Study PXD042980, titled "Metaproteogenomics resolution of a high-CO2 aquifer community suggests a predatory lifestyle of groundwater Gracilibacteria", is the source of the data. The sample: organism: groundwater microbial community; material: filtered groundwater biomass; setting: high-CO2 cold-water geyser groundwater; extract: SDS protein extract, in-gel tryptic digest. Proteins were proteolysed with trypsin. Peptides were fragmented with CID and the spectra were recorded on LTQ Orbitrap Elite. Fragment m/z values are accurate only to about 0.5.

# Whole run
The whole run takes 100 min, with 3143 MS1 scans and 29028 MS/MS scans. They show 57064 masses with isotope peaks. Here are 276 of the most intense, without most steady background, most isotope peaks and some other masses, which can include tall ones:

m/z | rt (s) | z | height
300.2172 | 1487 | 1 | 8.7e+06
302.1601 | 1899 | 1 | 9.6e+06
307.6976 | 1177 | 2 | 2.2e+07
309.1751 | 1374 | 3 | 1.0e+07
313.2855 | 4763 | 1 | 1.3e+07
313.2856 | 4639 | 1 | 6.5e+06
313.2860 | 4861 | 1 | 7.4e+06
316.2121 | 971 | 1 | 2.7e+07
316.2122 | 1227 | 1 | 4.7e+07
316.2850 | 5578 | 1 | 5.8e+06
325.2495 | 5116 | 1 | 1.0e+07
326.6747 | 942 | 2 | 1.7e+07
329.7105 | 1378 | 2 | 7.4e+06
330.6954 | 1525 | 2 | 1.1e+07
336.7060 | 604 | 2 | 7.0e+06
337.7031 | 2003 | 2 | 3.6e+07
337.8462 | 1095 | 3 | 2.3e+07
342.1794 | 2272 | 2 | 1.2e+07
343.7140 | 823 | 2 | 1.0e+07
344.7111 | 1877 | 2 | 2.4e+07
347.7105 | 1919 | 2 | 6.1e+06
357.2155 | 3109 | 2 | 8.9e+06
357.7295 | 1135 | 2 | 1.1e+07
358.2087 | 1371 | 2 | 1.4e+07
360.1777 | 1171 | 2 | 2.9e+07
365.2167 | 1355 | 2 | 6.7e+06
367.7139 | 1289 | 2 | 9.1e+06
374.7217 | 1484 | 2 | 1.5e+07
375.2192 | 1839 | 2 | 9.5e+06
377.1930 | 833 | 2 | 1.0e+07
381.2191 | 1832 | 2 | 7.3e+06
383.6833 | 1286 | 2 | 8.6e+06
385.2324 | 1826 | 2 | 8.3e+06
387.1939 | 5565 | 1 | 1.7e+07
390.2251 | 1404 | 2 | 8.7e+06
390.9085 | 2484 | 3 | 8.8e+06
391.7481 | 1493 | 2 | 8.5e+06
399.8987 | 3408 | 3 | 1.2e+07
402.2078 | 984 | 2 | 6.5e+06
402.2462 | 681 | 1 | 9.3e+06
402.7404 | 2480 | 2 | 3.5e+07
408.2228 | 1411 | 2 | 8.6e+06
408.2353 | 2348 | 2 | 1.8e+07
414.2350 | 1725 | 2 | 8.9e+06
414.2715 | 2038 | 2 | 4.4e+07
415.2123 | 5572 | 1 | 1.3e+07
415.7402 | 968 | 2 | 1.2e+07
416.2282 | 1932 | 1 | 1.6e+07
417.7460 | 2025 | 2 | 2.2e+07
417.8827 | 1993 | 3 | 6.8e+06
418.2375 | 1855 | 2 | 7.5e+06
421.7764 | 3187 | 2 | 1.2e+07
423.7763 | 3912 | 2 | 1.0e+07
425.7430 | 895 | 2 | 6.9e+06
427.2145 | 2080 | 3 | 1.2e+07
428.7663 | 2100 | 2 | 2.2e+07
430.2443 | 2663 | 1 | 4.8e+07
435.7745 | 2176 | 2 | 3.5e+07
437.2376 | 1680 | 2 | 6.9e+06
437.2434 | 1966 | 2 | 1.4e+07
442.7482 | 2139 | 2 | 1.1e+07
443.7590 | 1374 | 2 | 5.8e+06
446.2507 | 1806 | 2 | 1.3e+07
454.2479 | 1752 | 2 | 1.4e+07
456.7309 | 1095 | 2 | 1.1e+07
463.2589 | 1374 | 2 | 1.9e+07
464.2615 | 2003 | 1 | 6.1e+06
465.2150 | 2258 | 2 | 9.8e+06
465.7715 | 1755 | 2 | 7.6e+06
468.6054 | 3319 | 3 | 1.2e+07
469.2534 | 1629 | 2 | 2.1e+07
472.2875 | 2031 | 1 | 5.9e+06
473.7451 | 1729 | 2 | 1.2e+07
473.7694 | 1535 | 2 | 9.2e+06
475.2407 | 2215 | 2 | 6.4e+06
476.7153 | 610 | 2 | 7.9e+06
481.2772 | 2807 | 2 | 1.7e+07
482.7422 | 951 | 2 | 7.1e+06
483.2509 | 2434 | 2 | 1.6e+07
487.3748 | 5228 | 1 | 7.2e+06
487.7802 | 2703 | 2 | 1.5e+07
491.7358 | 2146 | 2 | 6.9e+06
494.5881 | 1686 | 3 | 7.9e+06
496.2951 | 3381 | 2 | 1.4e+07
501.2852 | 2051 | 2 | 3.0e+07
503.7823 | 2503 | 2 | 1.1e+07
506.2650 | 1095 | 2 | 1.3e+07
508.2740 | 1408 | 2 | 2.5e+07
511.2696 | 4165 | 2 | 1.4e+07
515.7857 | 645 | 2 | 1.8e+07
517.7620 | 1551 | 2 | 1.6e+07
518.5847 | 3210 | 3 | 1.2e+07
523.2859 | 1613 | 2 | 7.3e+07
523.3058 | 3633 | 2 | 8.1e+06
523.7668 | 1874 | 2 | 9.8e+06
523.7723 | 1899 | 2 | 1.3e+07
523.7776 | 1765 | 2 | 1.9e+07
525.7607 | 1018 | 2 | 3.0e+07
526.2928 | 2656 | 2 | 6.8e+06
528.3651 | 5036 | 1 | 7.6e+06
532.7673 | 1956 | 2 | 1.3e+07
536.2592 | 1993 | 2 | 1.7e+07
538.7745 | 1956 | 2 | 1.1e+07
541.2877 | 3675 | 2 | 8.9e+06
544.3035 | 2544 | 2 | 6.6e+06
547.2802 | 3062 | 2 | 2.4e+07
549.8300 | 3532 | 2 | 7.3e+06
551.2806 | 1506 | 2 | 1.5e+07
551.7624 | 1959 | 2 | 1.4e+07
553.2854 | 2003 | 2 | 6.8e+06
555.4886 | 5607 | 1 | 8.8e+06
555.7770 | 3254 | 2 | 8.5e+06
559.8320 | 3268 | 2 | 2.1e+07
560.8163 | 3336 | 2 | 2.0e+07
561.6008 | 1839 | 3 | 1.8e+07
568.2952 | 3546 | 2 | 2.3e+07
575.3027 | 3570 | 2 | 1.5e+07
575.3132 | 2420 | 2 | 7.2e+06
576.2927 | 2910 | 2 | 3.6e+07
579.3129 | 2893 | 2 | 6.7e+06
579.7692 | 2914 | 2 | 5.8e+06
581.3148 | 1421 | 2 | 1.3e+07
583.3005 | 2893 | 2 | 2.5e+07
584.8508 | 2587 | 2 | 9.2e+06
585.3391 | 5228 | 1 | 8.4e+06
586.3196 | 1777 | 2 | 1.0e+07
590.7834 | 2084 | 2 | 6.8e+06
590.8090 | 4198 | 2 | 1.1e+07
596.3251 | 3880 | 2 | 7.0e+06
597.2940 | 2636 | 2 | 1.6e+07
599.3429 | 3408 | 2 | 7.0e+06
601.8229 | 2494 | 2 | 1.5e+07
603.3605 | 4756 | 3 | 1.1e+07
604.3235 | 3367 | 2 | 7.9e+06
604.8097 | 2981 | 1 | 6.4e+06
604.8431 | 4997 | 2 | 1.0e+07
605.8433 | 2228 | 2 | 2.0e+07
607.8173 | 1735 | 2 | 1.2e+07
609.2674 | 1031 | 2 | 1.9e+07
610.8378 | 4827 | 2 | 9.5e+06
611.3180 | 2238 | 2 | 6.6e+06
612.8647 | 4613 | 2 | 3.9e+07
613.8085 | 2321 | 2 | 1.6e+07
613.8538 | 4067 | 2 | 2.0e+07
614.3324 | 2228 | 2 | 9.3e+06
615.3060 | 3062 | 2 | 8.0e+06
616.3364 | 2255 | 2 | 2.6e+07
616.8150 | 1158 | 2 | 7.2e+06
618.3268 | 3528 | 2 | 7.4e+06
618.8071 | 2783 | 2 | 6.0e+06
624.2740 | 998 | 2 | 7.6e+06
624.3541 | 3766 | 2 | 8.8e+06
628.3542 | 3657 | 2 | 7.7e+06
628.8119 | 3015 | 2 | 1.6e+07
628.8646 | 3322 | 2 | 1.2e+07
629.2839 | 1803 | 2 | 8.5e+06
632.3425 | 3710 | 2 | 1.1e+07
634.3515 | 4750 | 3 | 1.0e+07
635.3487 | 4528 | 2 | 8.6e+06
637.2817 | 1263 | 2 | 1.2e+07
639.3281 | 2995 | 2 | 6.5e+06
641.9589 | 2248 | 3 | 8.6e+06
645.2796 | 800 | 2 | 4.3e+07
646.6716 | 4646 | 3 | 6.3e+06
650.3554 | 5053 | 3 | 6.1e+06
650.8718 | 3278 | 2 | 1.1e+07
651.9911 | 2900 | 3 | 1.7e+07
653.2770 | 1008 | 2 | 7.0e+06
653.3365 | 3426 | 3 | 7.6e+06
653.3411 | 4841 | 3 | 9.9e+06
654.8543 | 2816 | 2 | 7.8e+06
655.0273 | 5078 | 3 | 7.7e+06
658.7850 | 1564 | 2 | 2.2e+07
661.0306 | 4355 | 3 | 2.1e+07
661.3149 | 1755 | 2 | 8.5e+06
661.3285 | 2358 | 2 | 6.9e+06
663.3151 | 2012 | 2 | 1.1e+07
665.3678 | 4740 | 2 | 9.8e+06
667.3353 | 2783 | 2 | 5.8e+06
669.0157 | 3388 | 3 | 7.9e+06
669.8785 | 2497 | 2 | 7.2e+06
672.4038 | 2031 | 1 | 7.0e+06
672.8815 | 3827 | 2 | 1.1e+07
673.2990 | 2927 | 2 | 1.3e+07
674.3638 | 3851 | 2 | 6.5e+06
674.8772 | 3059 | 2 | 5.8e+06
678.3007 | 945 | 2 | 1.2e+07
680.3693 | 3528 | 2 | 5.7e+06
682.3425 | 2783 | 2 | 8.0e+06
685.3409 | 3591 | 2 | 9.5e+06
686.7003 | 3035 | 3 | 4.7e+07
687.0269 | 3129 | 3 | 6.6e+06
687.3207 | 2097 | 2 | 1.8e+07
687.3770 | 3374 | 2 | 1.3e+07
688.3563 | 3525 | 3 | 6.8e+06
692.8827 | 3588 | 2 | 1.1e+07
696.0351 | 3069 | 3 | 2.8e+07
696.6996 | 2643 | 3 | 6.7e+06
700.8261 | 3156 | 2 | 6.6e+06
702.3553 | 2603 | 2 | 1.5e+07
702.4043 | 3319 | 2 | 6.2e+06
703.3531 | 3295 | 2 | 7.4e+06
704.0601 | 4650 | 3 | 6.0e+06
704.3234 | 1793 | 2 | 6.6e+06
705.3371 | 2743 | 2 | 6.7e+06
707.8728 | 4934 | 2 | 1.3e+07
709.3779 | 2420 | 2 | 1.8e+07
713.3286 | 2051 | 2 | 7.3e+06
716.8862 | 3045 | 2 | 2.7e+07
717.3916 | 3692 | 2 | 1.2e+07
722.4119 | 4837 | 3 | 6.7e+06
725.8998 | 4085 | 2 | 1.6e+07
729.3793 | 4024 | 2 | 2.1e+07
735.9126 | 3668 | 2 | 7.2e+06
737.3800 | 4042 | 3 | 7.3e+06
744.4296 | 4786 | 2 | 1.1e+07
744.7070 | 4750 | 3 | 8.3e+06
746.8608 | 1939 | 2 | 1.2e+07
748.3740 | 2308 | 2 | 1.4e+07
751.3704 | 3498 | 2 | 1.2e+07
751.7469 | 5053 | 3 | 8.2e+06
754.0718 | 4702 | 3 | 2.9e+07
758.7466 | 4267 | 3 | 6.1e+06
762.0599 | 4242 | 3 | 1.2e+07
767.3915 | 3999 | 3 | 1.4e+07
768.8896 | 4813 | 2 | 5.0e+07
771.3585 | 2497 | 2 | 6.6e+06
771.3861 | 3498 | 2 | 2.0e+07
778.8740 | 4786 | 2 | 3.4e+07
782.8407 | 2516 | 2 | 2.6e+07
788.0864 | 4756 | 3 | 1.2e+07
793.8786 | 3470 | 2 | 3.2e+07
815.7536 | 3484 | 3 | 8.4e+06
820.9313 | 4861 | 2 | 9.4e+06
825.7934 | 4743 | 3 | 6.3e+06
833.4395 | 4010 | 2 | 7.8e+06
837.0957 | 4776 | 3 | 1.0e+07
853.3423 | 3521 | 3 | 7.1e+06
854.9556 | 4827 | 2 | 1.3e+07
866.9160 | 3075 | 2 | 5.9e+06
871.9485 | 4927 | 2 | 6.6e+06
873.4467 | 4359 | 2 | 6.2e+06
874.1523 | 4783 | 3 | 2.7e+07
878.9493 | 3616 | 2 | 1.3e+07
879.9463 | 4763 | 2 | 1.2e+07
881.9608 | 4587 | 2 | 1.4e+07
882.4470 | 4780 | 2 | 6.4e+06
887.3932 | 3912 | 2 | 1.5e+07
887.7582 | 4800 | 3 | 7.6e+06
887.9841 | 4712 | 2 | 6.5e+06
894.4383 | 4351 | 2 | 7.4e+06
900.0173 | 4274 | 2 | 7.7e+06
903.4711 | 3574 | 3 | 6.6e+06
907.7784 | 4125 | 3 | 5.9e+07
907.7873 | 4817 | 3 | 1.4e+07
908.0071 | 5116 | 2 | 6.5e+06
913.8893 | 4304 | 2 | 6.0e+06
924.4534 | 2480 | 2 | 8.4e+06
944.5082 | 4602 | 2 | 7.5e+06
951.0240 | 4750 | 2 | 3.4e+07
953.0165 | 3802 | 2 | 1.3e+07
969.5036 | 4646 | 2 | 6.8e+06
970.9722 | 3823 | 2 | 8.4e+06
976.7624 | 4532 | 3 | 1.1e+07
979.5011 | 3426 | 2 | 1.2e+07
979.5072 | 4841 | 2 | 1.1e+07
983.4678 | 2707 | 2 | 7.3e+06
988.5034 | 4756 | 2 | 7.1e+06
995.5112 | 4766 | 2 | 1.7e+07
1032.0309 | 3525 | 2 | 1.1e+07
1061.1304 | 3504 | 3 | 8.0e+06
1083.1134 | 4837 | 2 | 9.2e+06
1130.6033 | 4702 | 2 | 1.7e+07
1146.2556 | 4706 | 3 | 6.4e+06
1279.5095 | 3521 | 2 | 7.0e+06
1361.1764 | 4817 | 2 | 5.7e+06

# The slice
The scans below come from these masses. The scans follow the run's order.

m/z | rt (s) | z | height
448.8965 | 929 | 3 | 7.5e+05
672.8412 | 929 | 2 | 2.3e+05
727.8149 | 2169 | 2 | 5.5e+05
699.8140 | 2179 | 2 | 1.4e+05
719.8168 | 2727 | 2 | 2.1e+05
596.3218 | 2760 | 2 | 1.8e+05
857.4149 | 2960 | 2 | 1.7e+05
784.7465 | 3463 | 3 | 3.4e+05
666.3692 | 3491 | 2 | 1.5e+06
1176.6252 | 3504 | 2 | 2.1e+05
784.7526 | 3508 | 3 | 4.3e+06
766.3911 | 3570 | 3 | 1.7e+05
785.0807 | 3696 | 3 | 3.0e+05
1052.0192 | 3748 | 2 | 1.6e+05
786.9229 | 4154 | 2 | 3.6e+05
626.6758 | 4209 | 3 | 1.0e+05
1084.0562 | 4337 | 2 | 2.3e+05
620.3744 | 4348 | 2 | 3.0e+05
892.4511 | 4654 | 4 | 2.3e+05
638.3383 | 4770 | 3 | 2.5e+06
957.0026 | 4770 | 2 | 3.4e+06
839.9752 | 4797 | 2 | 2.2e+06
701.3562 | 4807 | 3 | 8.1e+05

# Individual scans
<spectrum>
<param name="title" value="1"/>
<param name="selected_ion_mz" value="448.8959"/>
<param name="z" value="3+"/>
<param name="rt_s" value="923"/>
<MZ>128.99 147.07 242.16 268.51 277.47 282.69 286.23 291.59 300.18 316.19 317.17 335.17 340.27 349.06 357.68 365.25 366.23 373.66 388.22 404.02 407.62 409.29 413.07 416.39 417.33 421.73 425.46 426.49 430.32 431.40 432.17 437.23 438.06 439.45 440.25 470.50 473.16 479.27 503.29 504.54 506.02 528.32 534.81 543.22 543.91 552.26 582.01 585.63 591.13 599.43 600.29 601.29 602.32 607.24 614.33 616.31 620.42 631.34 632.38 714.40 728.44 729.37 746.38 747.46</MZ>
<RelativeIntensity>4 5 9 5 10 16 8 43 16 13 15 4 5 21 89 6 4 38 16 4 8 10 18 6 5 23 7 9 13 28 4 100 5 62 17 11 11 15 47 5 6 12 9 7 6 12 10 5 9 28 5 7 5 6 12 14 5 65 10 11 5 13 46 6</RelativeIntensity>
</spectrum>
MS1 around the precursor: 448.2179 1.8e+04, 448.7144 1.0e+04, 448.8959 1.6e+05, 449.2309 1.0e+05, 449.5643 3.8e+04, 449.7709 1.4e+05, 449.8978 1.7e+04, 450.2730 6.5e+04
Best match: IKGDNADQDAGIK (high); LKGDNADQDAGIK (very low)
The sequence fits with Ile and with Leu.
Ion assignments, taking the likeliest candidate: b7²⁺ at 357.68, y6 at 631.34, y5 at 503.29, y7 at 746.38, y7²⁺ at 373.66, b8²⁺ at 421.73, y4 at 388.22, b6²⁺ or y3-NH3 at 300.18, y3 at 317.17, b9²⁺ at 479.27, y12²⁺ at 616.31, y6²⁺ at 316.19, y7-NH3 at 729.37, b5 at 528.32, y6-NH3 at 614.33, y11²⁺ at 552.26, b7 at 714.40, y6+i at 632.38, y8²⁺ at 409.29, b2 at 242.16, y7+i at 747.46, y1 at 147.07

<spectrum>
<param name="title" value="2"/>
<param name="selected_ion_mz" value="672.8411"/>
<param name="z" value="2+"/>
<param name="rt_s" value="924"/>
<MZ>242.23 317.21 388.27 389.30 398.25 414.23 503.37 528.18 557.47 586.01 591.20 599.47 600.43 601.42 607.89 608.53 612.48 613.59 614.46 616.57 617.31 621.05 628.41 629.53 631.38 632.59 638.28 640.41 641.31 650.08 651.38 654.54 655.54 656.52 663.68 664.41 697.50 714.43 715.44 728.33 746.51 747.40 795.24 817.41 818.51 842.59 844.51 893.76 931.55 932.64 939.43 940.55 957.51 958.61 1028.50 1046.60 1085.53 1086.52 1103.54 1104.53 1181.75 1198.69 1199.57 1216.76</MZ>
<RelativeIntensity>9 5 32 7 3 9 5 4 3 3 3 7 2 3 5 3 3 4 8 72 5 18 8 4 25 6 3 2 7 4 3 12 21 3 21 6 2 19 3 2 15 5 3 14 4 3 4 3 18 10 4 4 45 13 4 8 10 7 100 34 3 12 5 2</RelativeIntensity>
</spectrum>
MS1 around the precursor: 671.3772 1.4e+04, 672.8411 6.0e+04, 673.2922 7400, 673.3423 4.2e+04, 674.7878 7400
Same neutral mass as scan 1, in a different charge state and at about the same time. The peaks in common include scan 1's b5, b7, y3, y4, y5, y6, y7 and y12²⁺.
Best match: IKGDNADQDAGIK (high); LKGDNADQDAGIK (very low)
The sequence fits with Ile and with Leu.
Ion assignments, taking the likeliest candidate: y11 at 1103.54, y12²⁺ at 616.57, b9 at 957.51, y11+i at 1104.53, y4 at 388.27, y6 at 631.38, precursor-H2O²⁺ at 663.68, b7 at 714.43, y9 at 931.55, y7 at 746.51, y8 at 817.41, b9+i at 958.61, b12 at 1198.69, b11 at 1085.53, y9+i at 932.64, b2 at 242.23, b4 at 414.23, y10 at 1046.60, b6 at 599.47, y4+i at 389.30, y5 at 503.37, b12+i at 1199.57, y3 at 317.21, y7+i at 747.40, b5 at 528.18, y8+i at 818.51, b9-H2O at 939.43, b7+i at 715.44, b8 at 842.59, b6+i at 600.43, y7-H2O at 728.33

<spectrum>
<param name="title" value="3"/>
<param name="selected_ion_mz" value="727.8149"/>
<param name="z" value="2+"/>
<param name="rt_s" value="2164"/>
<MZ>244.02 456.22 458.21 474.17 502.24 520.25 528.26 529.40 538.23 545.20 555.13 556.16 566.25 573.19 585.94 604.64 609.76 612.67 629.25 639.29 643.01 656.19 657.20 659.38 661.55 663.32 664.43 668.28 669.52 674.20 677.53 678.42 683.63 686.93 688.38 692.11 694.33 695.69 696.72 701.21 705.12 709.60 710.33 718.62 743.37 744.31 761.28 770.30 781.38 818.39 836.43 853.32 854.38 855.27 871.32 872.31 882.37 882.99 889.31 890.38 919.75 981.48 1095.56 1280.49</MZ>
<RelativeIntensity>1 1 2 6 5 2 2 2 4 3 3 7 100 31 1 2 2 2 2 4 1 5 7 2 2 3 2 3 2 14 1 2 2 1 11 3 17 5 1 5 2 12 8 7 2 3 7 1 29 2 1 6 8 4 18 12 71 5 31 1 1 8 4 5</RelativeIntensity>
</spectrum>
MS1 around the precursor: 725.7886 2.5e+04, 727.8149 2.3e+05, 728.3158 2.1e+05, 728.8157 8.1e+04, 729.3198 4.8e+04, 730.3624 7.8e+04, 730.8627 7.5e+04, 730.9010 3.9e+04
Best match: DDENVTSQPFM[Oxidation]R (very high)
Ion assignments: y4 at 566.25, y7 at 882.37, b8 at 889.31, b5 at 573.19, y6 at 781.38, b8-H2O at 871.32, y5 at 694.33, b6 at 674.20, y8 at 981.48, b5-NH3 at 556.16, b7 at 761.28, b6-NH3 at 657.20, b4 at 474.17, b6-H2O at 656.19, b11 at 1280.49, y9 at 1095.56, b5-H2O at 555.13, b7-NH3 at 744.31, a5 at 545.20, b8+i at 890.38

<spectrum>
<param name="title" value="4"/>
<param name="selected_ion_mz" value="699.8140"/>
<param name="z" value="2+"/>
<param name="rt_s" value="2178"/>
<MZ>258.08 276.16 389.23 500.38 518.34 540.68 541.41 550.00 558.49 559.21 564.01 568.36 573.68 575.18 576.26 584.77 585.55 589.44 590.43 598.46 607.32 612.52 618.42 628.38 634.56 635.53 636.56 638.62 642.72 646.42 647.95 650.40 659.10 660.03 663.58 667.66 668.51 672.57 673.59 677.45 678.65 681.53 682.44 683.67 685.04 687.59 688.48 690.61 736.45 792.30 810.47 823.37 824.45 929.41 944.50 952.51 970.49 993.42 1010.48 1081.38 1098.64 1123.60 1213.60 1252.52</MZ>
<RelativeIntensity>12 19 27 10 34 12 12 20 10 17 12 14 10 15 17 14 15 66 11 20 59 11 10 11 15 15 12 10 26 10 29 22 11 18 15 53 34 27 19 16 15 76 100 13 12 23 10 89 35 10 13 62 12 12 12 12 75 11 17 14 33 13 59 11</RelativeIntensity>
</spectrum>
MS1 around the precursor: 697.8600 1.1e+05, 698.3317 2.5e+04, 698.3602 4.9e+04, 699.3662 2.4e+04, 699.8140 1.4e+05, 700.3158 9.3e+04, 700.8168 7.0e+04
Best match: NADQM[Oxidation]SFAEIEK (very high)
Ion assignments: precursor-H2O²⁺ at 690.61, y8 at 970.49, y5 at 589.44, y7 at 823.37, y10²⁺ at 607.32, y10 at 1213.60, y6 at 736.45, y4 at 518.34, y9 at 1098.64, y3 at 389.23, y9²⁺ at 550.00, y2 at 276.16, b9 at 1010.48, b5-NH3 at 559.21, b5 at 576.26, b10 at 1123.60, b7 at 810.47, y7+i at 824.45, y8-H2O at 952.51, y5+i at 590.43, b11 at 1252.52, b9-NH3 at 993.42, b7-H2O at 792.30

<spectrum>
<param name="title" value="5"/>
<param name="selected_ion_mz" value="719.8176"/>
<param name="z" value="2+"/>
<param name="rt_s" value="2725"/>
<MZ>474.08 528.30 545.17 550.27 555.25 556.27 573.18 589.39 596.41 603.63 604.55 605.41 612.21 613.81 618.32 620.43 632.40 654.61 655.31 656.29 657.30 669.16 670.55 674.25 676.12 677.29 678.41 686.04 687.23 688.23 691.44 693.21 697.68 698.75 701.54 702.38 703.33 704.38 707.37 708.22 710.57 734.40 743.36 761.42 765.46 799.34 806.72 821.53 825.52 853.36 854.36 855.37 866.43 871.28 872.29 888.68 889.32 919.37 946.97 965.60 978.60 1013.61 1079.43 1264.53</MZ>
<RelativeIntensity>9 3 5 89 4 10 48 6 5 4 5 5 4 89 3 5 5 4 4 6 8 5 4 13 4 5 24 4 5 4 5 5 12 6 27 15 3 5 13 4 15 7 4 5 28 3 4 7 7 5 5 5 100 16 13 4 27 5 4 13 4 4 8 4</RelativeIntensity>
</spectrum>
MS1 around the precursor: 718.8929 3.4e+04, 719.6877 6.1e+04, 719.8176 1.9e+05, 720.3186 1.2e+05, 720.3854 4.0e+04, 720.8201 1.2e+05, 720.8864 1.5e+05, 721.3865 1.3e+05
Against scan 3, this peptide measures about 15.99 Da lighter. Shared peaks include scan 3's b4, b5, b6, b7 and b8. Shifted by that mass: that scan's b11 to 1264.53, y4 to 550.27, y5 to 678.41, y6 to 765.46, y7 to 866.43.
Best match: DDENVTSQPFMR (very high)
Ion assignments: y7 at 866.43, y4 at 550.27, b5 at 573.18, y6 at 765.46, b8 at 889.32, y5 at 678.41, b8-H2O at 871.28, precursor-H2O²⁺ at 710.57, b6 at 674.25, y8 at 965.60, b5-NH3 at 556.27, b4 at 474.08, y9 at 1079.43, b6-NH3 at 657.30, b6-H2O at 656.29, a5 at 545.17, b7 at 761.42, b5-H2O at 555.25, b7-H2O at 743.36, b11 at 1264.53

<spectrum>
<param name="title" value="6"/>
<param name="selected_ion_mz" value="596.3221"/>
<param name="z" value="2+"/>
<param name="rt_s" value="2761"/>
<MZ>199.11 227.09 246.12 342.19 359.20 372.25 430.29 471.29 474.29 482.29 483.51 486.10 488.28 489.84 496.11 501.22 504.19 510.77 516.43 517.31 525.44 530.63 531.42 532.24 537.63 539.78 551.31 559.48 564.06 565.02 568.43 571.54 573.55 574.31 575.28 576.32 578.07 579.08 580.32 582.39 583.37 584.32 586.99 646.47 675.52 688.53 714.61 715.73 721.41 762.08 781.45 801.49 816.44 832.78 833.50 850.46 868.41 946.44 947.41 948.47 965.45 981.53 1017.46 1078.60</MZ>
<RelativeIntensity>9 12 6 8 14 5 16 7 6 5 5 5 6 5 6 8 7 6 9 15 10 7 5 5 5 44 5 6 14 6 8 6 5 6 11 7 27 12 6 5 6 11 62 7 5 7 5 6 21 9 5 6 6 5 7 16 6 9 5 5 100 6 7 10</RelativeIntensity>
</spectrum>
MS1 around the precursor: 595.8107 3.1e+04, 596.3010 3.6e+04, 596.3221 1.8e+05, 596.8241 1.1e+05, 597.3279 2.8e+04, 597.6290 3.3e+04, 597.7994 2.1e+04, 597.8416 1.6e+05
Best match: IIDEQYALAR (very high)
Ion assignments: y8 at 965.45, precursor-H2O²⁺ at 586.99, y9²⁺ at 539.78, y6 at 721.41, y7 at 850.46, y4 at 430.29, y3 at 359.20, b2 at 227.09, y5-H2O at 575.28, y9 at 1078.60, a2 at 199.11, b8 at 946.44, b9 at 1017.46, b4 at 471.29, y2 at 246.12, b7-NH3 at 816.44, y8-NH3 at 948.47

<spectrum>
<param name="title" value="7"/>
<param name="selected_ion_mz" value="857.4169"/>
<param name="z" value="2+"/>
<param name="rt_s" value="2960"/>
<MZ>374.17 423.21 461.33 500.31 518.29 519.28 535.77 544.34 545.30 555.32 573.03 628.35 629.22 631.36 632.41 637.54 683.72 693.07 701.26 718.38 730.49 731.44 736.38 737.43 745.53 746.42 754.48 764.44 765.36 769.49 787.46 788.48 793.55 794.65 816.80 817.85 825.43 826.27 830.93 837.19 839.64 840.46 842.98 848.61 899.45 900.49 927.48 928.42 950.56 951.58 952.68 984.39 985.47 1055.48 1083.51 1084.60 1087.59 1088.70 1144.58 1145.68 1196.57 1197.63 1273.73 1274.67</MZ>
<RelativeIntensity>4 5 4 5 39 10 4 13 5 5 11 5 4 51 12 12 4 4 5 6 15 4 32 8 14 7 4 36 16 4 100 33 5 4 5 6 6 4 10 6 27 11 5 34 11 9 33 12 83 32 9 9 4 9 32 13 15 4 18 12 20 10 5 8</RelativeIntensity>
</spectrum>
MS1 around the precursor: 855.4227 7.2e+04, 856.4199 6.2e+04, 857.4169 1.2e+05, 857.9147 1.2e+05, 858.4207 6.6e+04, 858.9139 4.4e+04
Best match: [Gln->pyro-Glu]-QLSEEGHYGVLGSAGAR (very high)
Ion assignments: y9 at 787.46, y10 at 950.56, y7 at 631.36, y6 at 518.29, b7 at 764.44, precursor-H2O²⁺ at 848.61, b8 at 927.48, y9+i at 788.48, b10 at 1083.51, a7 or y15-H2O²⁺ at 736.38, y10+i at 951.58, b11 at 1196.57, y12 at 1144.58, b7+i at 765.36, y8 at 730.49, y11 at 1087.59, y15²⁺ at 745.53, y11²⁺ at 544.34, b10+i at 1084.60, b8+i at 928.42, y12+i at 1145.68, y7+i at 632.41, y13²⁺ at 637.54, a8 at 899.45, y12²⁺ at 573.03, b11+i at 1197.63, y6+i at 519.28, a10 at 1055.48, b9 at 984.39, y13 at 1273.73, b4-H2O at 423.21, y13-H2O²⁺ at 628.35, y6-H2O at 500.31, b9+i at 985.47, y11+i at 1088.70, y5 at 461.33, y8+i at 731.44, y9-H2O at 769.49, y4 at 374.17

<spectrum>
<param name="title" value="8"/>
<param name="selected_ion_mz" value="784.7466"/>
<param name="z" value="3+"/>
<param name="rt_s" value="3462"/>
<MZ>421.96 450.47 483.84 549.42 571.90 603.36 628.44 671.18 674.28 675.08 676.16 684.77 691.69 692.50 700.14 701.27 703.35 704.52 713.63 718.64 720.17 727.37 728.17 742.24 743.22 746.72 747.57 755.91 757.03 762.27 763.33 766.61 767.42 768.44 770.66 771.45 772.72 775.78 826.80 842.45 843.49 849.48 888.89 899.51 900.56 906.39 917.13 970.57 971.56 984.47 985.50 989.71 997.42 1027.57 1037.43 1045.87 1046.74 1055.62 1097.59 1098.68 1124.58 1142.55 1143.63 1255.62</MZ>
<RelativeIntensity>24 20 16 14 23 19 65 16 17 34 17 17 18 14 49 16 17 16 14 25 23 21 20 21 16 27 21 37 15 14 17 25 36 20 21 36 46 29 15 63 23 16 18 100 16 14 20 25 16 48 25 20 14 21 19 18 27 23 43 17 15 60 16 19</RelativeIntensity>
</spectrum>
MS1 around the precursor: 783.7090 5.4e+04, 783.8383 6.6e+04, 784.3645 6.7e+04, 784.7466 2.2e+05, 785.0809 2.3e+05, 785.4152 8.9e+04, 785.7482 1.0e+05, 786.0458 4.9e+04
Best match: IEVGKENTIIIDGAGPAADIEAR (high)
Ion assignments: y9 at 899.51, y13²⁺ at 628.44, y8 at 842.45, y12 at 1142.55, b9 at 984.47, b10 at 1097.59, b15²⁺ at 755.91, b9+i at 985.50, y10 at 970.57, y8²⁺ at 421.96, y21²⁺ at 1055.62, y8+i at 843.49, y12²⁺ at 571.90, b14²⁺ or y7-H2O at 727.37, y11 at 1027.57, y9²⁺ at 450.47, b20²⁺ at 989.71, y5 at 603.36, y13 at 1255.62, y6 at 674.28, b10+i at 1098.68, y9+i at 900.56, y10+i at 971.56, y12+i at 1143.63, b10²⁺ at 549.42

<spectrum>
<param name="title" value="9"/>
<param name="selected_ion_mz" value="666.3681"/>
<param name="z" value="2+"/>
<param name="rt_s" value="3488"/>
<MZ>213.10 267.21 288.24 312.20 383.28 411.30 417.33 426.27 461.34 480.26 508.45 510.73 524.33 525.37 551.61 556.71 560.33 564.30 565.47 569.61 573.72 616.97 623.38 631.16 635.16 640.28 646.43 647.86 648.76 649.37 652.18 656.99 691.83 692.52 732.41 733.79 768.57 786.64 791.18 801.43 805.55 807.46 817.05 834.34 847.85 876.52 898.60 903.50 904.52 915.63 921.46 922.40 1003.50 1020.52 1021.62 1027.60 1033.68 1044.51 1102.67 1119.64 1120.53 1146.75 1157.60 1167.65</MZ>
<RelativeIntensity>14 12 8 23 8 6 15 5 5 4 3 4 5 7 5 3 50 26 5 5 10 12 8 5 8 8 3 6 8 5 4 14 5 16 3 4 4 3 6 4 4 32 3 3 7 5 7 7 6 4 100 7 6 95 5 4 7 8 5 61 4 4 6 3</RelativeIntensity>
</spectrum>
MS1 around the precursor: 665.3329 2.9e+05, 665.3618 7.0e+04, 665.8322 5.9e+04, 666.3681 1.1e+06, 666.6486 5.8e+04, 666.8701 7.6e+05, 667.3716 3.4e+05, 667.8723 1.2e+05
Best match: VLVVNDQFELR (very high)
Ion assignments: y7 at 921.46, y8 at 1020.52, y9 at 1119.64, y9²⁺ at 560.33, y6 at 807.46, y4 at 564.30, b3 at 312.20, y5 at 692.52, y3 at 417.33, b2 at 213.10, y10²⁺ at 616.97, a4 at 383.28, b6-NH3 at 623.38, b6 at 640.28, b9 at 1044.51, y2 at 288.24, b5 at 525.37, y7+i at 922.40, y7-H2O at 903.50, b10 at 1157.60, y8-NH3 at 1003.50, b4 at 411.30, y4+i at 565.47, y8+i at 1021.62, y7²⁺ at 461.34, b9-NH3 at 1027.60, b7 at 768.57, y8²⁺ at 510.73, b8 at 915.63, y9+i at 1120.53

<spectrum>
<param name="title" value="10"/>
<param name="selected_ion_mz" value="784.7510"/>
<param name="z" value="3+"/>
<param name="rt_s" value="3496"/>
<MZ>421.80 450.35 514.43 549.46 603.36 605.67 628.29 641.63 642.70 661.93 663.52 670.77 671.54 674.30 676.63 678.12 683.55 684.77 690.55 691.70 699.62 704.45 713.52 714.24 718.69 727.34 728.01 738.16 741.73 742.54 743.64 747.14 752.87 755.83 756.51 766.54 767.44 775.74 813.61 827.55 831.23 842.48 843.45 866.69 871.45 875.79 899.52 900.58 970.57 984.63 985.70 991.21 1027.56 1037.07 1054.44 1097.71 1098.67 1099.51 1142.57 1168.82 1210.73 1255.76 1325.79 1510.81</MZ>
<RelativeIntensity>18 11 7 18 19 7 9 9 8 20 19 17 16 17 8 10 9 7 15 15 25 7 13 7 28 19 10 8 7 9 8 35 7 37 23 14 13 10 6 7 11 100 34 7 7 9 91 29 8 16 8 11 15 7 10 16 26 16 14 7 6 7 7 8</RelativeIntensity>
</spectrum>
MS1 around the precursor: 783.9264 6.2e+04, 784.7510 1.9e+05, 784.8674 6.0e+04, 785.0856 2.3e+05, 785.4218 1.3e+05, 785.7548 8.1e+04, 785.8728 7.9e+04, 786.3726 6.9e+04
Same precursor as scan 8. Shared peaks include that scan's y8²⁺, y9, y9²⁺, y10, y11, y12, y13 and y13²⁺.
Best match: IEVGKENTIIIDGAGPAADIEAR (very high)
Ion assignments: y8 at 842.48, y9 at 899.52, b15²⁺ at 755.83, y22³⁺ or b15-H2O²⁺ at 747.14, y8+i at 843.45, y9+i at 900.58, y5 at 603.36, b12²⁺ at 663.52, b14²⁺ or y7-H2O at 727.34, y8²⁺ at 421.80, b10²⁺ at 549.46, y6 at 674.30, b9 at 984.63, b10 at 1097.71, y11 at 1027.56, y12 at 1142.57, b17-H2O²⁺ at 831.23, y9²⁺ at 450.35, b21²⁺ at 1054.44, b18²⁺ at 875.79, y13²⁺ at 628.29, b9+i at 985.70, y10 at 970.57, b15 at 1510.81, y13 at 1255.76, b12 at 1325.79, b8 at 871.45, y11²⁺ at 514.43, b18-H2O²⁺ at 866.69, b11 at 1210.73

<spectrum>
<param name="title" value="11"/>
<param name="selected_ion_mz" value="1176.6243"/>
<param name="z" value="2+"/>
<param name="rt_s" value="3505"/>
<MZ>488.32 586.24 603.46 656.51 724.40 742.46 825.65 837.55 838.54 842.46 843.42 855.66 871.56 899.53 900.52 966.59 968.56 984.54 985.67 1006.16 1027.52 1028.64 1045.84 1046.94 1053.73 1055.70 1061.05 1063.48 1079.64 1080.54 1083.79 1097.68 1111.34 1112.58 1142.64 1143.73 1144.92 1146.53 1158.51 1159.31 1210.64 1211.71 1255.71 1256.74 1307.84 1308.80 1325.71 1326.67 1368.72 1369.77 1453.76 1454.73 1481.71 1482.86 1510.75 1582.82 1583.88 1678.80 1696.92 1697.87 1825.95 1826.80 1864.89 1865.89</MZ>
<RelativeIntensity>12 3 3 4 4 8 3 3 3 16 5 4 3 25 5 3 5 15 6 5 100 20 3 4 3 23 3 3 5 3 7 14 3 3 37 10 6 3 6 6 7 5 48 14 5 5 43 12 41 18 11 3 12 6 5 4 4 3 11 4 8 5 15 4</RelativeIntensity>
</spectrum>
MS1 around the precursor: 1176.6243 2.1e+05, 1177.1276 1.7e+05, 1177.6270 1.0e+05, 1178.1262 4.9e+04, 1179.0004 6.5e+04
Same neutral mass as scan 10, in a different charge state and at about the same time. Shared peaks include scan 10's b12, b15, y5, y8, y9, y11, y12 and y13.
Best match: IEVGKENTIIIDGAGPAADIEAR (very high)
Ion assignments: y11 at 1027.52, y13 at 1255.71, b12 at 1325.71, y14 at 1368.72, y12 at 1142.64, y9 at 899.53, y21²⁺ at 1055.70, y11+i at 1028.64, y14+i at 1369.77, y8 at 842.46, b19 at 1864.89, b9 at 984.54, b10 at 1097.68, y13+i at 1256.74, y4 at 488.32, y15 at 1481.71, b12+i at 1326.67, y17 at 1696.92, b14 at 1453.76, y12+i at 1143.73, y18 at 1825.95, a7 at 742.46, b11 at 1210.64, b9+i at 985.67, y20²⁺ at 1006.16, b12-H2O at 1307.84, b11+i at 1211.71, b15 at 1510.75, y9+i at 900.52, y19-H2O²⁺ at 968.56, b10-H2O at 1079.64, y18+i at 1826.80, b19+i at 1865.89, y16+i at 1583.88, y16 at 1582.82, y17+i at 1697.87, b6 at 656.51, y5 at 603.46, b9-H2O at 966.59, y5-NH3 at 586.24, b8 at 871.56, b14+i at 1454.73

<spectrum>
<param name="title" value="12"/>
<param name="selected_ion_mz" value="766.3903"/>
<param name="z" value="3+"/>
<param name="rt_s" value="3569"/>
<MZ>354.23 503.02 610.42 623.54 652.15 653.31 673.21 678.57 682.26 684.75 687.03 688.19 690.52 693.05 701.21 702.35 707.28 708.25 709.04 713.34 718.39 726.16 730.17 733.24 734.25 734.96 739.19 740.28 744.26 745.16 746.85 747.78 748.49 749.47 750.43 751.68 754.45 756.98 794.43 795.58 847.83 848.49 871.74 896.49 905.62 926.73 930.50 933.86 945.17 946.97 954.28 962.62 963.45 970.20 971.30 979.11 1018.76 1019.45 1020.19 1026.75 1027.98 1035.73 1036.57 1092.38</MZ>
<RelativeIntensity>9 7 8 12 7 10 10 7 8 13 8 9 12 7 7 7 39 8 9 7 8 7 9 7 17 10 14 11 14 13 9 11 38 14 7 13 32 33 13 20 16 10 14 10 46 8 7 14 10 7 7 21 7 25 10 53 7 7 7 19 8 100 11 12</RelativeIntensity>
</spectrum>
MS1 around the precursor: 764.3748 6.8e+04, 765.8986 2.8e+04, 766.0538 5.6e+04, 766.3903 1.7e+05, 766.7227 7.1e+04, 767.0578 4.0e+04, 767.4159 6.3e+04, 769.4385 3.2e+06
Best match: LIIFDTTLRDGEQSPGASM[Oxidation]TK selected as M+1 (very high)
Ion assignments: y19²⁺ at 1035.73, y18²⁺ at 979.11, y17²⁺ at 905.62, y7 at 707.28, b14²⁺ at 795.58, y16²⁺ at 847.83, y8 at 794.43, b11²⁺ at 623.54, y20²⁺ at 1092.38, y13²⁺ at 690.52, y18³⁺ at 653.31, y7²⁺ at 354.23, b12²⁺ at 688.19, y14²⁺ at 746.85, y7+i at 708.25, y6 at 610.42

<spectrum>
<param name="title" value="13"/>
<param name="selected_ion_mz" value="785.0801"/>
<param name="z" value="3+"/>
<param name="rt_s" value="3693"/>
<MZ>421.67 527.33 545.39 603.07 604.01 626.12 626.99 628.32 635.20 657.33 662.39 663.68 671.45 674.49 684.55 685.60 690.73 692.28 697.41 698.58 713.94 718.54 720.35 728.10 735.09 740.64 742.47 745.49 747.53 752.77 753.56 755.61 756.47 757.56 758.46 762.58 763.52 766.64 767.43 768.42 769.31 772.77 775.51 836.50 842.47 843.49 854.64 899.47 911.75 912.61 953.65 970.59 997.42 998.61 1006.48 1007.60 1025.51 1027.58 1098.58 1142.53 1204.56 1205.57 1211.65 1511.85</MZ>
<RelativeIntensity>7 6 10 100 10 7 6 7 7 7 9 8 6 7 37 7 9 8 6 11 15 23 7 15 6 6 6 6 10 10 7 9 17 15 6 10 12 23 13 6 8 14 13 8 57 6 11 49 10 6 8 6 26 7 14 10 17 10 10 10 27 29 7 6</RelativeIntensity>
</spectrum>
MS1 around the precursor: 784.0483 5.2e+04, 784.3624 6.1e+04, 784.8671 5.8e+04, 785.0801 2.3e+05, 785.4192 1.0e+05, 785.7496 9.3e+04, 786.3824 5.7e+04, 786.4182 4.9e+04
Against scan 11, this peptide measures about 0.98 Da heavier. Shared peaks include scan 11's y5, y8, y9, y11, y12 and y20²⁺.
Best match: IEVGKEN[Deamidated]TIIIDGAGPAADIEAR (high)
Ion assignments: y5 at 603.07, y8 at 842.47, y9 at 899.47, y14²⁺ at 684.55, b15²⁺ at 756.47, b14²⁺ at 728.10, y20²⁺ at 1006.48, y11 at 1027.58, b10 at 1098.58, y5+i at 604.01, y12 at 1142.53, b15-H2O²⁺ or y22³⁺ at 747.53, b12²⁺ at 663.68, b13²⁺ at 692.28, y8²⁺ at 421.67, b11 at 1211.65, y6 at 674.49, y6-NH3 at 657.33, y10 at 970.59, b5 at 527.33, y8+i at 843.49, b15 at 1511.85, y7 at 745.49

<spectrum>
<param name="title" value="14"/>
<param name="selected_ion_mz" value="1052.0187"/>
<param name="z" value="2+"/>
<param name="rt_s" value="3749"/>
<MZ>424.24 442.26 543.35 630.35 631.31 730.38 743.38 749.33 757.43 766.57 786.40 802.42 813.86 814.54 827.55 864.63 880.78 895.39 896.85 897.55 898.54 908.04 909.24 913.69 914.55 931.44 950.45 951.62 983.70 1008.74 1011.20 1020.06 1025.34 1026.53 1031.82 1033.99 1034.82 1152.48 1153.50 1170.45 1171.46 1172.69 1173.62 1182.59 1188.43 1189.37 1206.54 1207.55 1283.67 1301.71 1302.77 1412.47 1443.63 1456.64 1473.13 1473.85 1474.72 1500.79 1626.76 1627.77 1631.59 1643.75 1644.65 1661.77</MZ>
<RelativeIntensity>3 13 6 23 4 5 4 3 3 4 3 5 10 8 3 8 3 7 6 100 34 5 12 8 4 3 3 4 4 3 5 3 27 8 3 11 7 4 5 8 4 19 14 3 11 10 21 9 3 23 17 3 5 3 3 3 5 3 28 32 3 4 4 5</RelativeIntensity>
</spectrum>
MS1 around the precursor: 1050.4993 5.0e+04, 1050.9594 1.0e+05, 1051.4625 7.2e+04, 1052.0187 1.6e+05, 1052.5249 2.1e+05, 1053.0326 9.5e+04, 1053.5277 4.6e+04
Best match: SNSSTPDIEFQPGISTPLGR (very high)
Ion assignments: y9 at 897.55, y9+i at 898.54, y15+i at 1627.77, y15 at 1626.76, y6 at 630.35, y12 at 1301.71, b11 at 1206.54, y11 at 1172.69, y12+i at 1302.77, y11+i at 1173.62, y4 at 442.26, b11-H2O at 1188.43, y15²⁺ at 813.86, b11+i at 1207.55, y16²⁺ at 864.63, y5 at 543.35, b16 at 1661.77, b8 at 802.42, y17²⁺ at 908.04, y18²⁺ at 951.62, b16-NH3 at 1644.65, b16-H2O at 1643.75, y7 at 743.38, y6+i at 631.31, y12-H2O at 1283.67, y4-H2O at 424.24, b14-NH3 at 1456.64, b9 at 931.44

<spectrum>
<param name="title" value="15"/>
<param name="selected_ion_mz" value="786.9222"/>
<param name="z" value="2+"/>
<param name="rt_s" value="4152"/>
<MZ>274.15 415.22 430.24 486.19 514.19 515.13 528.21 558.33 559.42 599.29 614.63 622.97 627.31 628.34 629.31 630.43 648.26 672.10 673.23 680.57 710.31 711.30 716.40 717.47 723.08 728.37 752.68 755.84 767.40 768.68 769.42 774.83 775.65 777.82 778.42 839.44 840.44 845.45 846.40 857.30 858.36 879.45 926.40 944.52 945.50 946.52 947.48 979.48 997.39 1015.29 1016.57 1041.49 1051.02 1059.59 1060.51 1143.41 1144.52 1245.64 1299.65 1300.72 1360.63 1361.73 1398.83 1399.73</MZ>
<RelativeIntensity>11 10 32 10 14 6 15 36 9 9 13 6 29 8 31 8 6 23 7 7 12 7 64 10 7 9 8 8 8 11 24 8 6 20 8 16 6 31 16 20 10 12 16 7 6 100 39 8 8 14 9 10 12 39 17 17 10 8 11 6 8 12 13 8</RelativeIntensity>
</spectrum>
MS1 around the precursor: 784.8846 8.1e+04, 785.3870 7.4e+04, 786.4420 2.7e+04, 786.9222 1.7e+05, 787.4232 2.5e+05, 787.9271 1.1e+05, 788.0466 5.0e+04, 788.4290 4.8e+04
Best match: LVDWLTESAQGVVR (very high)
Ion assignments: y9 at 946.52, y7 at 716.40, y9+i at 947.48, y10 at 1059.59, y5 at 558.33, y4 at 430.24, y6 at 629.31, y8 at 845.45, b5 at 627.31, b7 at 857.30, precursor-H2O²⁺ at 777.82, y10+i at 1060.51, b10 at 1143.41, b8-H2O at 926.40, y8+i at 846.40, b7-H2O at 839.44, b4 at 514.19, b13 at 1398.83, b6-H2O at 710.31, y2 at 274.15, b12 at 1299.65, y10-H2O at 1041.49, b10+i at 1144.52, b7+i at 858.36, y7+i at 717.47, a4 at 486.19, a5 at 599.29, b6 at 728.37, y5+i at 559.42, y6+i at 630.43, y11 at 1245.64, b13+i at 1399.73, y12 at 1360.63, b5+i at 628.34, b9-H2O at 997.39, b8 at 944.52, b12+i at 1300.72, b4+i at 515.13, b7-H2O+i at 840.44

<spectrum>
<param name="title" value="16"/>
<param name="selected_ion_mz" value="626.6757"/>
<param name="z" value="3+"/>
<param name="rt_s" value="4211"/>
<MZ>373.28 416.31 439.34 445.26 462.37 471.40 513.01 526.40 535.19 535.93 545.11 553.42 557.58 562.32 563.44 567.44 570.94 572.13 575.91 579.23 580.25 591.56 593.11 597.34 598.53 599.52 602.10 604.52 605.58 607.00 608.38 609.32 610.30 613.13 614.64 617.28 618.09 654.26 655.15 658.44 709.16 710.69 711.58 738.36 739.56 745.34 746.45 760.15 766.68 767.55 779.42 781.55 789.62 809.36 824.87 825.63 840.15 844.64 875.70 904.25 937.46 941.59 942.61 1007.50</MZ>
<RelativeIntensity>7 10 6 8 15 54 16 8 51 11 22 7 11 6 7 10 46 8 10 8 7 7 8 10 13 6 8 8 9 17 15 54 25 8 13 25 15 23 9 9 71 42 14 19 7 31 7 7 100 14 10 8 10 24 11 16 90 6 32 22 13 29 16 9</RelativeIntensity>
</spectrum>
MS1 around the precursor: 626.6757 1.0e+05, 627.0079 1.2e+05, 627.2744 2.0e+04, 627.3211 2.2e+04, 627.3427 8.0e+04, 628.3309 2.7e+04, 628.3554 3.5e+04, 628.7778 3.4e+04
Best match: AGAFDYLAKPVSLEQLR (very high)
Ion assignments: y13²⁺ at 766.68, y14²⁺ at 840.15, y12²⁺ at 709.16, y8²⁺ at 471.40, y9²⁺ at 535.19, y10²⁺ at 570.94, y15²⁺ at 875.70, y6 at 745.34, y8 at 941.59, b8 at 809.36, y4 at 545.11, y16²⁺ at 904.25, b7 at 738.36, y8+i at 942.61, b5 or y8-H2O²⁺ at 462.37, b9 at 937.46, b11²⁺ at 567.44, y3 at 416.31, y5 at 658.44, y9-H2O²⁺ at 526.40, y6+i at 746.45, y6²⁺ at 373.28, b7+i at 739.56, y7 at 844.64

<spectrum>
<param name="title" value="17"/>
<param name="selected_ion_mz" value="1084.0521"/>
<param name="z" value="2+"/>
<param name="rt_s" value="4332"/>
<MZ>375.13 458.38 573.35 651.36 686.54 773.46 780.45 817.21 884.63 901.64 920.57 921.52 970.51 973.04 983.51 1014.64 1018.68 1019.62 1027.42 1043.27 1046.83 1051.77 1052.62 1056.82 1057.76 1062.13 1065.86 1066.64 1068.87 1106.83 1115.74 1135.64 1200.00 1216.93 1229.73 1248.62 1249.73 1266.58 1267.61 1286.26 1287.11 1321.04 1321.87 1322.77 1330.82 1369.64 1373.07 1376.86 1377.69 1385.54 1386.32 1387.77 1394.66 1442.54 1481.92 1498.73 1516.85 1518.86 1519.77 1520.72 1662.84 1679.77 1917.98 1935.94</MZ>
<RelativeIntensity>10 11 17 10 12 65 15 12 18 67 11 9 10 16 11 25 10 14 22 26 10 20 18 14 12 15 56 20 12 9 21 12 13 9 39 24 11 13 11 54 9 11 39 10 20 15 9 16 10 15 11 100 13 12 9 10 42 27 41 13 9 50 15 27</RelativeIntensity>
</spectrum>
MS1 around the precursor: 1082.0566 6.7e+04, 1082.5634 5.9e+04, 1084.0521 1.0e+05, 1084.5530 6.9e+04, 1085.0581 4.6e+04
Best match: INM[Oxidation]IYEGTNTIQSLDLLGR (very high)
Ion assignments: y13 at 1387.77, y8 at 901.64, y7 at 773.46, y15 at 1679.77, y14 at 1516.85, y11 at 1229.73, b17 at 1935.94, y9 at 1014.64, b11-H2O at 1248.62, y10 at 1115.74, y12 at 1330.82, y5 at 573.35, b17-H2O at 1917.98, b6 at 780.45, b12 at 1394.66, b11 at 1266.58, y6 at 686.54, b10-H2O at 1135.64, b11-H2O+i at 1249.73, b11+i at 1267.61, y4 at 458.38, b8-H2O at 920.57, y18-H2O²⁺ at 1018.68, b5 at 651.36, y17²⁺ at 970.51, b3 at 375.13, y15-NH3 at 1662.84

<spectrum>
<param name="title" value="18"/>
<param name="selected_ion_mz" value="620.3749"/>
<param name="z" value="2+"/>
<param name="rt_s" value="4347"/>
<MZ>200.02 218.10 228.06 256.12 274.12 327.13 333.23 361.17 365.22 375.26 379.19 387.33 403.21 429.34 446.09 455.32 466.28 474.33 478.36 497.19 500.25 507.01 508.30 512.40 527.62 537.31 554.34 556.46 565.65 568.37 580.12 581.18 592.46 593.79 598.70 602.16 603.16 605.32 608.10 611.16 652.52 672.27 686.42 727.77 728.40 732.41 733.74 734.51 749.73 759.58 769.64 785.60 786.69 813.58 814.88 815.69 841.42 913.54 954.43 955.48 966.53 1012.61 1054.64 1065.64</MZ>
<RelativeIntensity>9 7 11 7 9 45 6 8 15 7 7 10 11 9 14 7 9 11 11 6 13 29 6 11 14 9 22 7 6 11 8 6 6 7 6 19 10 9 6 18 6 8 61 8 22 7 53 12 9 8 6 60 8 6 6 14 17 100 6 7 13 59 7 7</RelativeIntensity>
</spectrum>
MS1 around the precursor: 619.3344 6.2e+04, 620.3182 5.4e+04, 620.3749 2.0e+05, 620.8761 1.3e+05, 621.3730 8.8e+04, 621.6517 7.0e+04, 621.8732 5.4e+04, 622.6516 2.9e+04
Best match: NLVQVADLIVR (very high)
Ion assignments: y8 at 913.54, y6 at 686.42, y7 at 785.60, y9 at 1012.61, b3 at 327.13, y9²⁺ at 507.01, b5 at 554.34, b9 at 966.53, y4 at 500.25, b2 at 228.06, y3 at 387.33, a2 at 200.02, b5-NH3 at 537.31, y2 at 274.12, y7+i at 786.69, y2-H2O at 256.12, b4 at 455.32, b10 at 1065.64

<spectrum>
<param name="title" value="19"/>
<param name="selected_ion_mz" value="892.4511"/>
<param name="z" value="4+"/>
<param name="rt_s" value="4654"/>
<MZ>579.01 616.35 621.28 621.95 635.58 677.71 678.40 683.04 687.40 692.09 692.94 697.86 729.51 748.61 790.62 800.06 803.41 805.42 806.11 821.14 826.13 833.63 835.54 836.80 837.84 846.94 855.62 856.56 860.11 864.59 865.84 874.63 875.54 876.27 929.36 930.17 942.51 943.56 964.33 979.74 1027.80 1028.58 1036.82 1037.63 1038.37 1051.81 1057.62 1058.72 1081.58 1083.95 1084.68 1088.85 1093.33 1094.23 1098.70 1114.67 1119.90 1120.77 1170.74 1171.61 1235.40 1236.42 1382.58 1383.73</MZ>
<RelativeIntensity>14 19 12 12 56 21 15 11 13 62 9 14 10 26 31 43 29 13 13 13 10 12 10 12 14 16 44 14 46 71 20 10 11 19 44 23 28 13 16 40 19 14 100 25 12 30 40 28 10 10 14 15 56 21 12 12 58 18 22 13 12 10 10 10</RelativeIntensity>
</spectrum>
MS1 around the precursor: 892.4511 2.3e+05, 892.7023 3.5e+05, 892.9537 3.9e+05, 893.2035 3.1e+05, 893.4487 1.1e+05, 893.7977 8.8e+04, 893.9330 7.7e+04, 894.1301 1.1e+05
Best match: LPGFFENLGHGNVINTAGGGSYGHIDSPAAGAISLR (high)
Ion assignments: y22²⁺ at 1036.82, b13²⁺ at 692.09, y34³⁺ at 1119.90, y23²⁺ at 1093.33, y9 at 855.62, y20²⁺ at 929.36, b24³⁺ or y25³⁺ at 800.06, y21²⁺ at 979.74, y11 at 1057.62, y32³⁺ at 1051.81, y10 at 942.51, y11+i at 1058.72, b14²⁺ at 748.61, y12 at 1170.74, y6 at 616.35, y9+i at 856.56, y7 at 687.40, b7 at 805.42, y12+i at 1171.61, y10+i at 943.56, b13+i at 1383.73, b13 at 1382.58

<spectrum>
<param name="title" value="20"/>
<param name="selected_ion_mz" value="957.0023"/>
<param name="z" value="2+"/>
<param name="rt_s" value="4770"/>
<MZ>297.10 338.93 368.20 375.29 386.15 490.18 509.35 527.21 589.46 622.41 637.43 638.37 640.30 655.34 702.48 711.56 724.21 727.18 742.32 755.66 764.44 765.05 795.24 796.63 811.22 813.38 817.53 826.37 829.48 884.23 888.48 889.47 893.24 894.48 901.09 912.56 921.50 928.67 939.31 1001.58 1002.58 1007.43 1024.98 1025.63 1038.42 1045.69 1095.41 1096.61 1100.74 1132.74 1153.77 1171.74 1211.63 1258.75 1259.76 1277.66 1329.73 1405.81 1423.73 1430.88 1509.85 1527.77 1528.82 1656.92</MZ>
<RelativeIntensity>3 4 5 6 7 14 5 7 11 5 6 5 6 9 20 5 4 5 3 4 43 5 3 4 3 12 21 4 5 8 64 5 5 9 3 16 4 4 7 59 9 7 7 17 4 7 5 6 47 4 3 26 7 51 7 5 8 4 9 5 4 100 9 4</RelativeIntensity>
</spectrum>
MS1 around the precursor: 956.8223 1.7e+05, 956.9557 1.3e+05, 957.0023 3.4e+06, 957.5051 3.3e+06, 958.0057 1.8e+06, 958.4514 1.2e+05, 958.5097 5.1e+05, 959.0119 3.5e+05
Best match: GAGAEPTASAVIADLVDVTR (very high)
Ion assignments: y15 at 1527.77, y8 at 888.48, y9 at 1001.58, y12 at 1258.75, y10 at 1100.74, y15²⁺ at 764.44, y11 at 1171.74, y7 at 817.53, y6 at 702.48, b12 at 1025.63, b11 at 912.56, y4 at 490.18, b10 at 813.38, y5 at 589.46, y15+i at 1528.82, b11-H2O at 894.48, b8 at 655.34, y9+i at 1002.58, b16 at 1423.73, y13 at 1329.73, y18-H2O²⁺ at 884.23, b5 at 386.15, y12+i at 1259.76, b14 at 1211.63, y3 at 375.29, b13 at 1096.61, b8-H2O at 637.43, y14 at 1430.88, b5-H2O at 368.20, y8+i at 889.47, y18²⁺ at 893.24, y16 at 1656.92, y15-H2O at 1509.85, b16-H2O at 1405.81, y19²⁺ at 928.67, b9 at 742.32, y11-H2O at 1153.77

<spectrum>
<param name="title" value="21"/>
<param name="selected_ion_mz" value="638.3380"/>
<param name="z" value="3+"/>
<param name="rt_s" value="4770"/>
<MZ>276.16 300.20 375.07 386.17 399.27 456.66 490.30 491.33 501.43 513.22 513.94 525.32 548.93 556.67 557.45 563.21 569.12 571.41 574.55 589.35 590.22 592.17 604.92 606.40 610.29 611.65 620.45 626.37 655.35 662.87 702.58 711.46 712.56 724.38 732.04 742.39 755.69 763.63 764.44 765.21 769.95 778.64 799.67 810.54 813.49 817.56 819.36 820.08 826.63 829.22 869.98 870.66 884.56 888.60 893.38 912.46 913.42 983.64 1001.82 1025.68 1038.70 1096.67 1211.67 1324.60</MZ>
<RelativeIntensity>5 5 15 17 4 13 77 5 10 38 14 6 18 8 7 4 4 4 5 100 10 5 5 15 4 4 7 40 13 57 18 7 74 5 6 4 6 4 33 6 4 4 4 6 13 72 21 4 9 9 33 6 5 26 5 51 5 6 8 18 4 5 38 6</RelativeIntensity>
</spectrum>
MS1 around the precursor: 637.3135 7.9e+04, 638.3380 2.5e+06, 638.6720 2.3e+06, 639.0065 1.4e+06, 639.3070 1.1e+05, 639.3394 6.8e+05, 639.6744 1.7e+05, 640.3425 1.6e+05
The same neutral mass as scan 20, in a different charge state and at about the same time. Shared peaks include that scan's y3, y4, y5, y6, y7, y8, y9 and y15²⁺.
Best match: GAGAEPTASAVIADLVDVTR (very high)
Ion assignments: y5 at 589.35, y4 at 490.30, b16²⁺ at 712.56, y7 at 817.56, b15²⁺ at 662.87, b11 at 912.46, b12²⁺ at 513.22, b14 at 1211.67, y15²⁺ at 764.44, b19²⁺ at 869.98, y8 at 888.60, b18²⁺ at 819.36, b13²⁺ at 548.93, y6 at 702.58, b12 at 1025.68, b5 at 386.17, y3 at 375.07, b14²⁺ at 606.40, b8 at 655.35, b10 at 813.49, b11²⁺ at 456.66, y9²⁺ at 501.43, y5+i at 590.22, y16²⁺ at 829.22, y9 at 1001.82, b18-H2O²⁺ at 810.54, b15 at 1324.60, y9-H2O at 983.64, y2 at 276.16, b9-H2O at 724.38, b13 at 1096.67, y4+i at 491.33, b11+i at 913.42, b17²⁺ at 769.95, b9 at 742.39, y5-H2O at 571.41

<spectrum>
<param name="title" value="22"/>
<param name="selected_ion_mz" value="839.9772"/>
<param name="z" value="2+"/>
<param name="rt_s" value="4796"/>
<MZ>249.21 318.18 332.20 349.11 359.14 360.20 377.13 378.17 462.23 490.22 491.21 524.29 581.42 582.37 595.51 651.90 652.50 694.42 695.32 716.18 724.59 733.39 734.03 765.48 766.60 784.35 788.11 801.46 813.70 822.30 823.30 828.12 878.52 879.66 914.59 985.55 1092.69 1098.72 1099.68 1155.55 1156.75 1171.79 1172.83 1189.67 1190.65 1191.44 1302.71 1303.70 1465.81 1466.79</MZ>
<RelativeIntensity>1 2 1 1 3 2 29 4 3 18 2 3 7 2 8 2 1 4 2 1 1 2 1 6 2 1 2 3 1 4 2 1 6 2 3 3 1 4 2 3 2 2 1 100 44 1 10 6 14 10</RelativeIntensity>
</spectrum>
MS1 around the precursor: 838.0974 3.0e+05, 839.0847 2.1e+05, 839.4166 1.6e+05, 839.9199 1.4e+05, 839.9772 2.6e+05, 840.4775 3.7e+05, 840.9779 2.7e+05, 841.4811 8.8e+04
Best match: NVYIPDVLAIGTIYK (very high)
Ion assignments: y11 at 1189.67, y11+i at 1190.65, b3 at 377.13, b4 at 490.22, y13 at 1465.81, y12 at 1302.71, y13+i at 1466.79, y11²⁺ at 595.51, y5 at 581.42, y7 at 765.48, y12+i at 1303.70, y8 at 878.52, b3+i at 378.17, b10 at 1098.72, y6 at 694.42, a4 at 462.23, y4 at 524.29, b11 at 1155.55, b8 at 914.59, b3-H2O at 359.14, b7 at 801.46, b9 at 985.55, b4+i at 491.21, b10+i at 1099.68, y11-H2O at 1171.79, y8+i at 879.66, y7+i at 766.60, y6+i at 695.32, y5+i at 582.37, b11+i at 1156.75, y11-H2O+i at 1172.83, b7-NH3 at 784.35

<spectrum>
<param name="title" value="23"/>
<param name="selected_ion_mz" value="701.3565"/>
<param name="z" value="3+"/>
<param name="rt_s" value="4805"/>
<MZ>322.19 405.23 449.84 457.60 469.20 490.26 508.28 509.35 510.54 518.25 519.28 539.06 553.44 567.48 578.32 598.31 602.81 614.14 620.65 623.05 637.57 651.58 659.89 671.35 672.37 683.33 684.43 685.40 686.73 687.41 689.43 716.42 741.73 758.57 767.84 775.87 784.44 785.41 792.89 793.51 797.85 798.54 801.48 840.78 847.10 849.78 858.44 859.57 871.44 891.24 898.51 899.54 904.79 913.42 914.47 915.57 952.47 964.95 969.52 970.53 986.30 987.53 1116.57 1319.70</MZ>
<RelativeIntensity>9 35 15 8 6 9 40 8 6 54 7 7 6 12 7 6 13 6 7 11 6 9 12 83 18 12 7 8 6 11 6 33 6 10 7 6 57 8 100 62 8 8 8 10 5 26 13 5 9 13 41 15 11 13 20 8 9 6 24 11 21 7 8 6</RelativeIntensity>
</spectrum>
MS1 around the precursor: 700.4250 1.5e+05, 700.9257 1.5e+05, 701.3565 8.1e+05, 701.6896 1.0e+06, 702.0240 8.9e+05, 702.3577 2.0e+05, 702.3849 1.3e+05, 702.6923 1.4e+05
Best match: LYQLPDQQFANLYWFR (moderate); IYQLPDQQFANLYWFR (very low)
The sequence fits with Ile and with Leu.
Ion assignments, taking the likeliest candidate: y12²⁺ at 792.89, y4 at 671.35, y5 at 784.44, b4 at 518.25, y6 at 898.51, y3 at 508.28, b3 at 405.23, b12²⁺ at 716.42, y13²⁺ at 849.78, y7 at 969.52, y4+i at 672.37, y6²⁺ at 449.84, y6+i at 899.54, b7 at 858.44, b14²⁺ at 891.24, y14²⁺ at 913.42, b10²⁺ at 602.81, b9²⁺ at 567.48, b11²⁺ at 659.89, y9²⁺ at 623.05, y7+i at 970.53, y7-NH3 at 952.47, y3-H2O at 490.26, y2 at 322.19, y3+i at 509.35, y5+i at 785.41, b13²⁺ at 797.85, y8 at 1116.57, b4+i at 519.28, y10²⁺ at 686.73, b5-NH3 at 598.31, b7+i at 859.57

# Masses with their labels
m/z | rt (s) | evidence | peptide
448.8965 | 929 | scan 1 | IKGDNADQDAGIK
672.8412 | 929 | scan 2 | IKGDNADQDAGIK
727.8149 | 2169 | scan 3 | DDENVTSQPFM[Oxidation]R
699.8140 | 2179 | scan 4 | NADQM[Oxidation]SFAEIEK
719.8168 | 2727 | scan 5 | DDENVTSQPFMR
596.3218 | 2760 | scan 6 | IIDEQYALAR
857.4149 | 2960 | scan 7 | [Gln->pyro-Glu]-QLSEEGHYGVLGSAGAR
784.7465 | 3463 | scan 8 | IEVGKENTIIIDGAGPAADIEAR
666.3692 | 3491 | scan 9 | VLVVNDQFELR
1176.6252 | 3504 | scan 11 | IEVGKENTIIIDGAGPAADIEAR
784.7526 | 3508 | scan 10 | IEVGKENTIIIDGAGPAADIEAR
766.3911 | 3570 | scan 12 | LIIFDTTLRDGEQSPGASM[Oxidation]TK selected as M+1
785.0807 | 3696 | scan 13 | IEVGKEN[Deamidated]TIIIDGAGPAADIEAR
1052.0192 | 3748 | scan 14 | SNSSTPDIEFQPGISTPLGR
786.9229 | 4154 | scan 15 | LVDWLTESAQGVVR
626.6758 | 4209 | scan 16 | AGAFDYLAKPVSLEQLR
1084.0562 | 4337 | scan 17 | INM[Oxidation]IYEGTNTIQSLDLLGR
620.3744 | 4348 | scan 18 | NLVQVADLIVR
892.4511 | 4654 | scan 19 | LPGFFENLGHGNVINTAGGGSYGHIDSPAAGAISLR
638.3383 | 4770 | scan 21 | GAGAEPTASAVIADLVDVTR
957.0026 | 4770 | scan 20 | GAGAEPTASAVIADLVDVTR
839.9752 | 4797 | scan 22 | NVYIPDVLAIGTIYK
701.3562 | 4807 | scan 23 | LYQLPDQQFANLYWFR (I or L uncertain)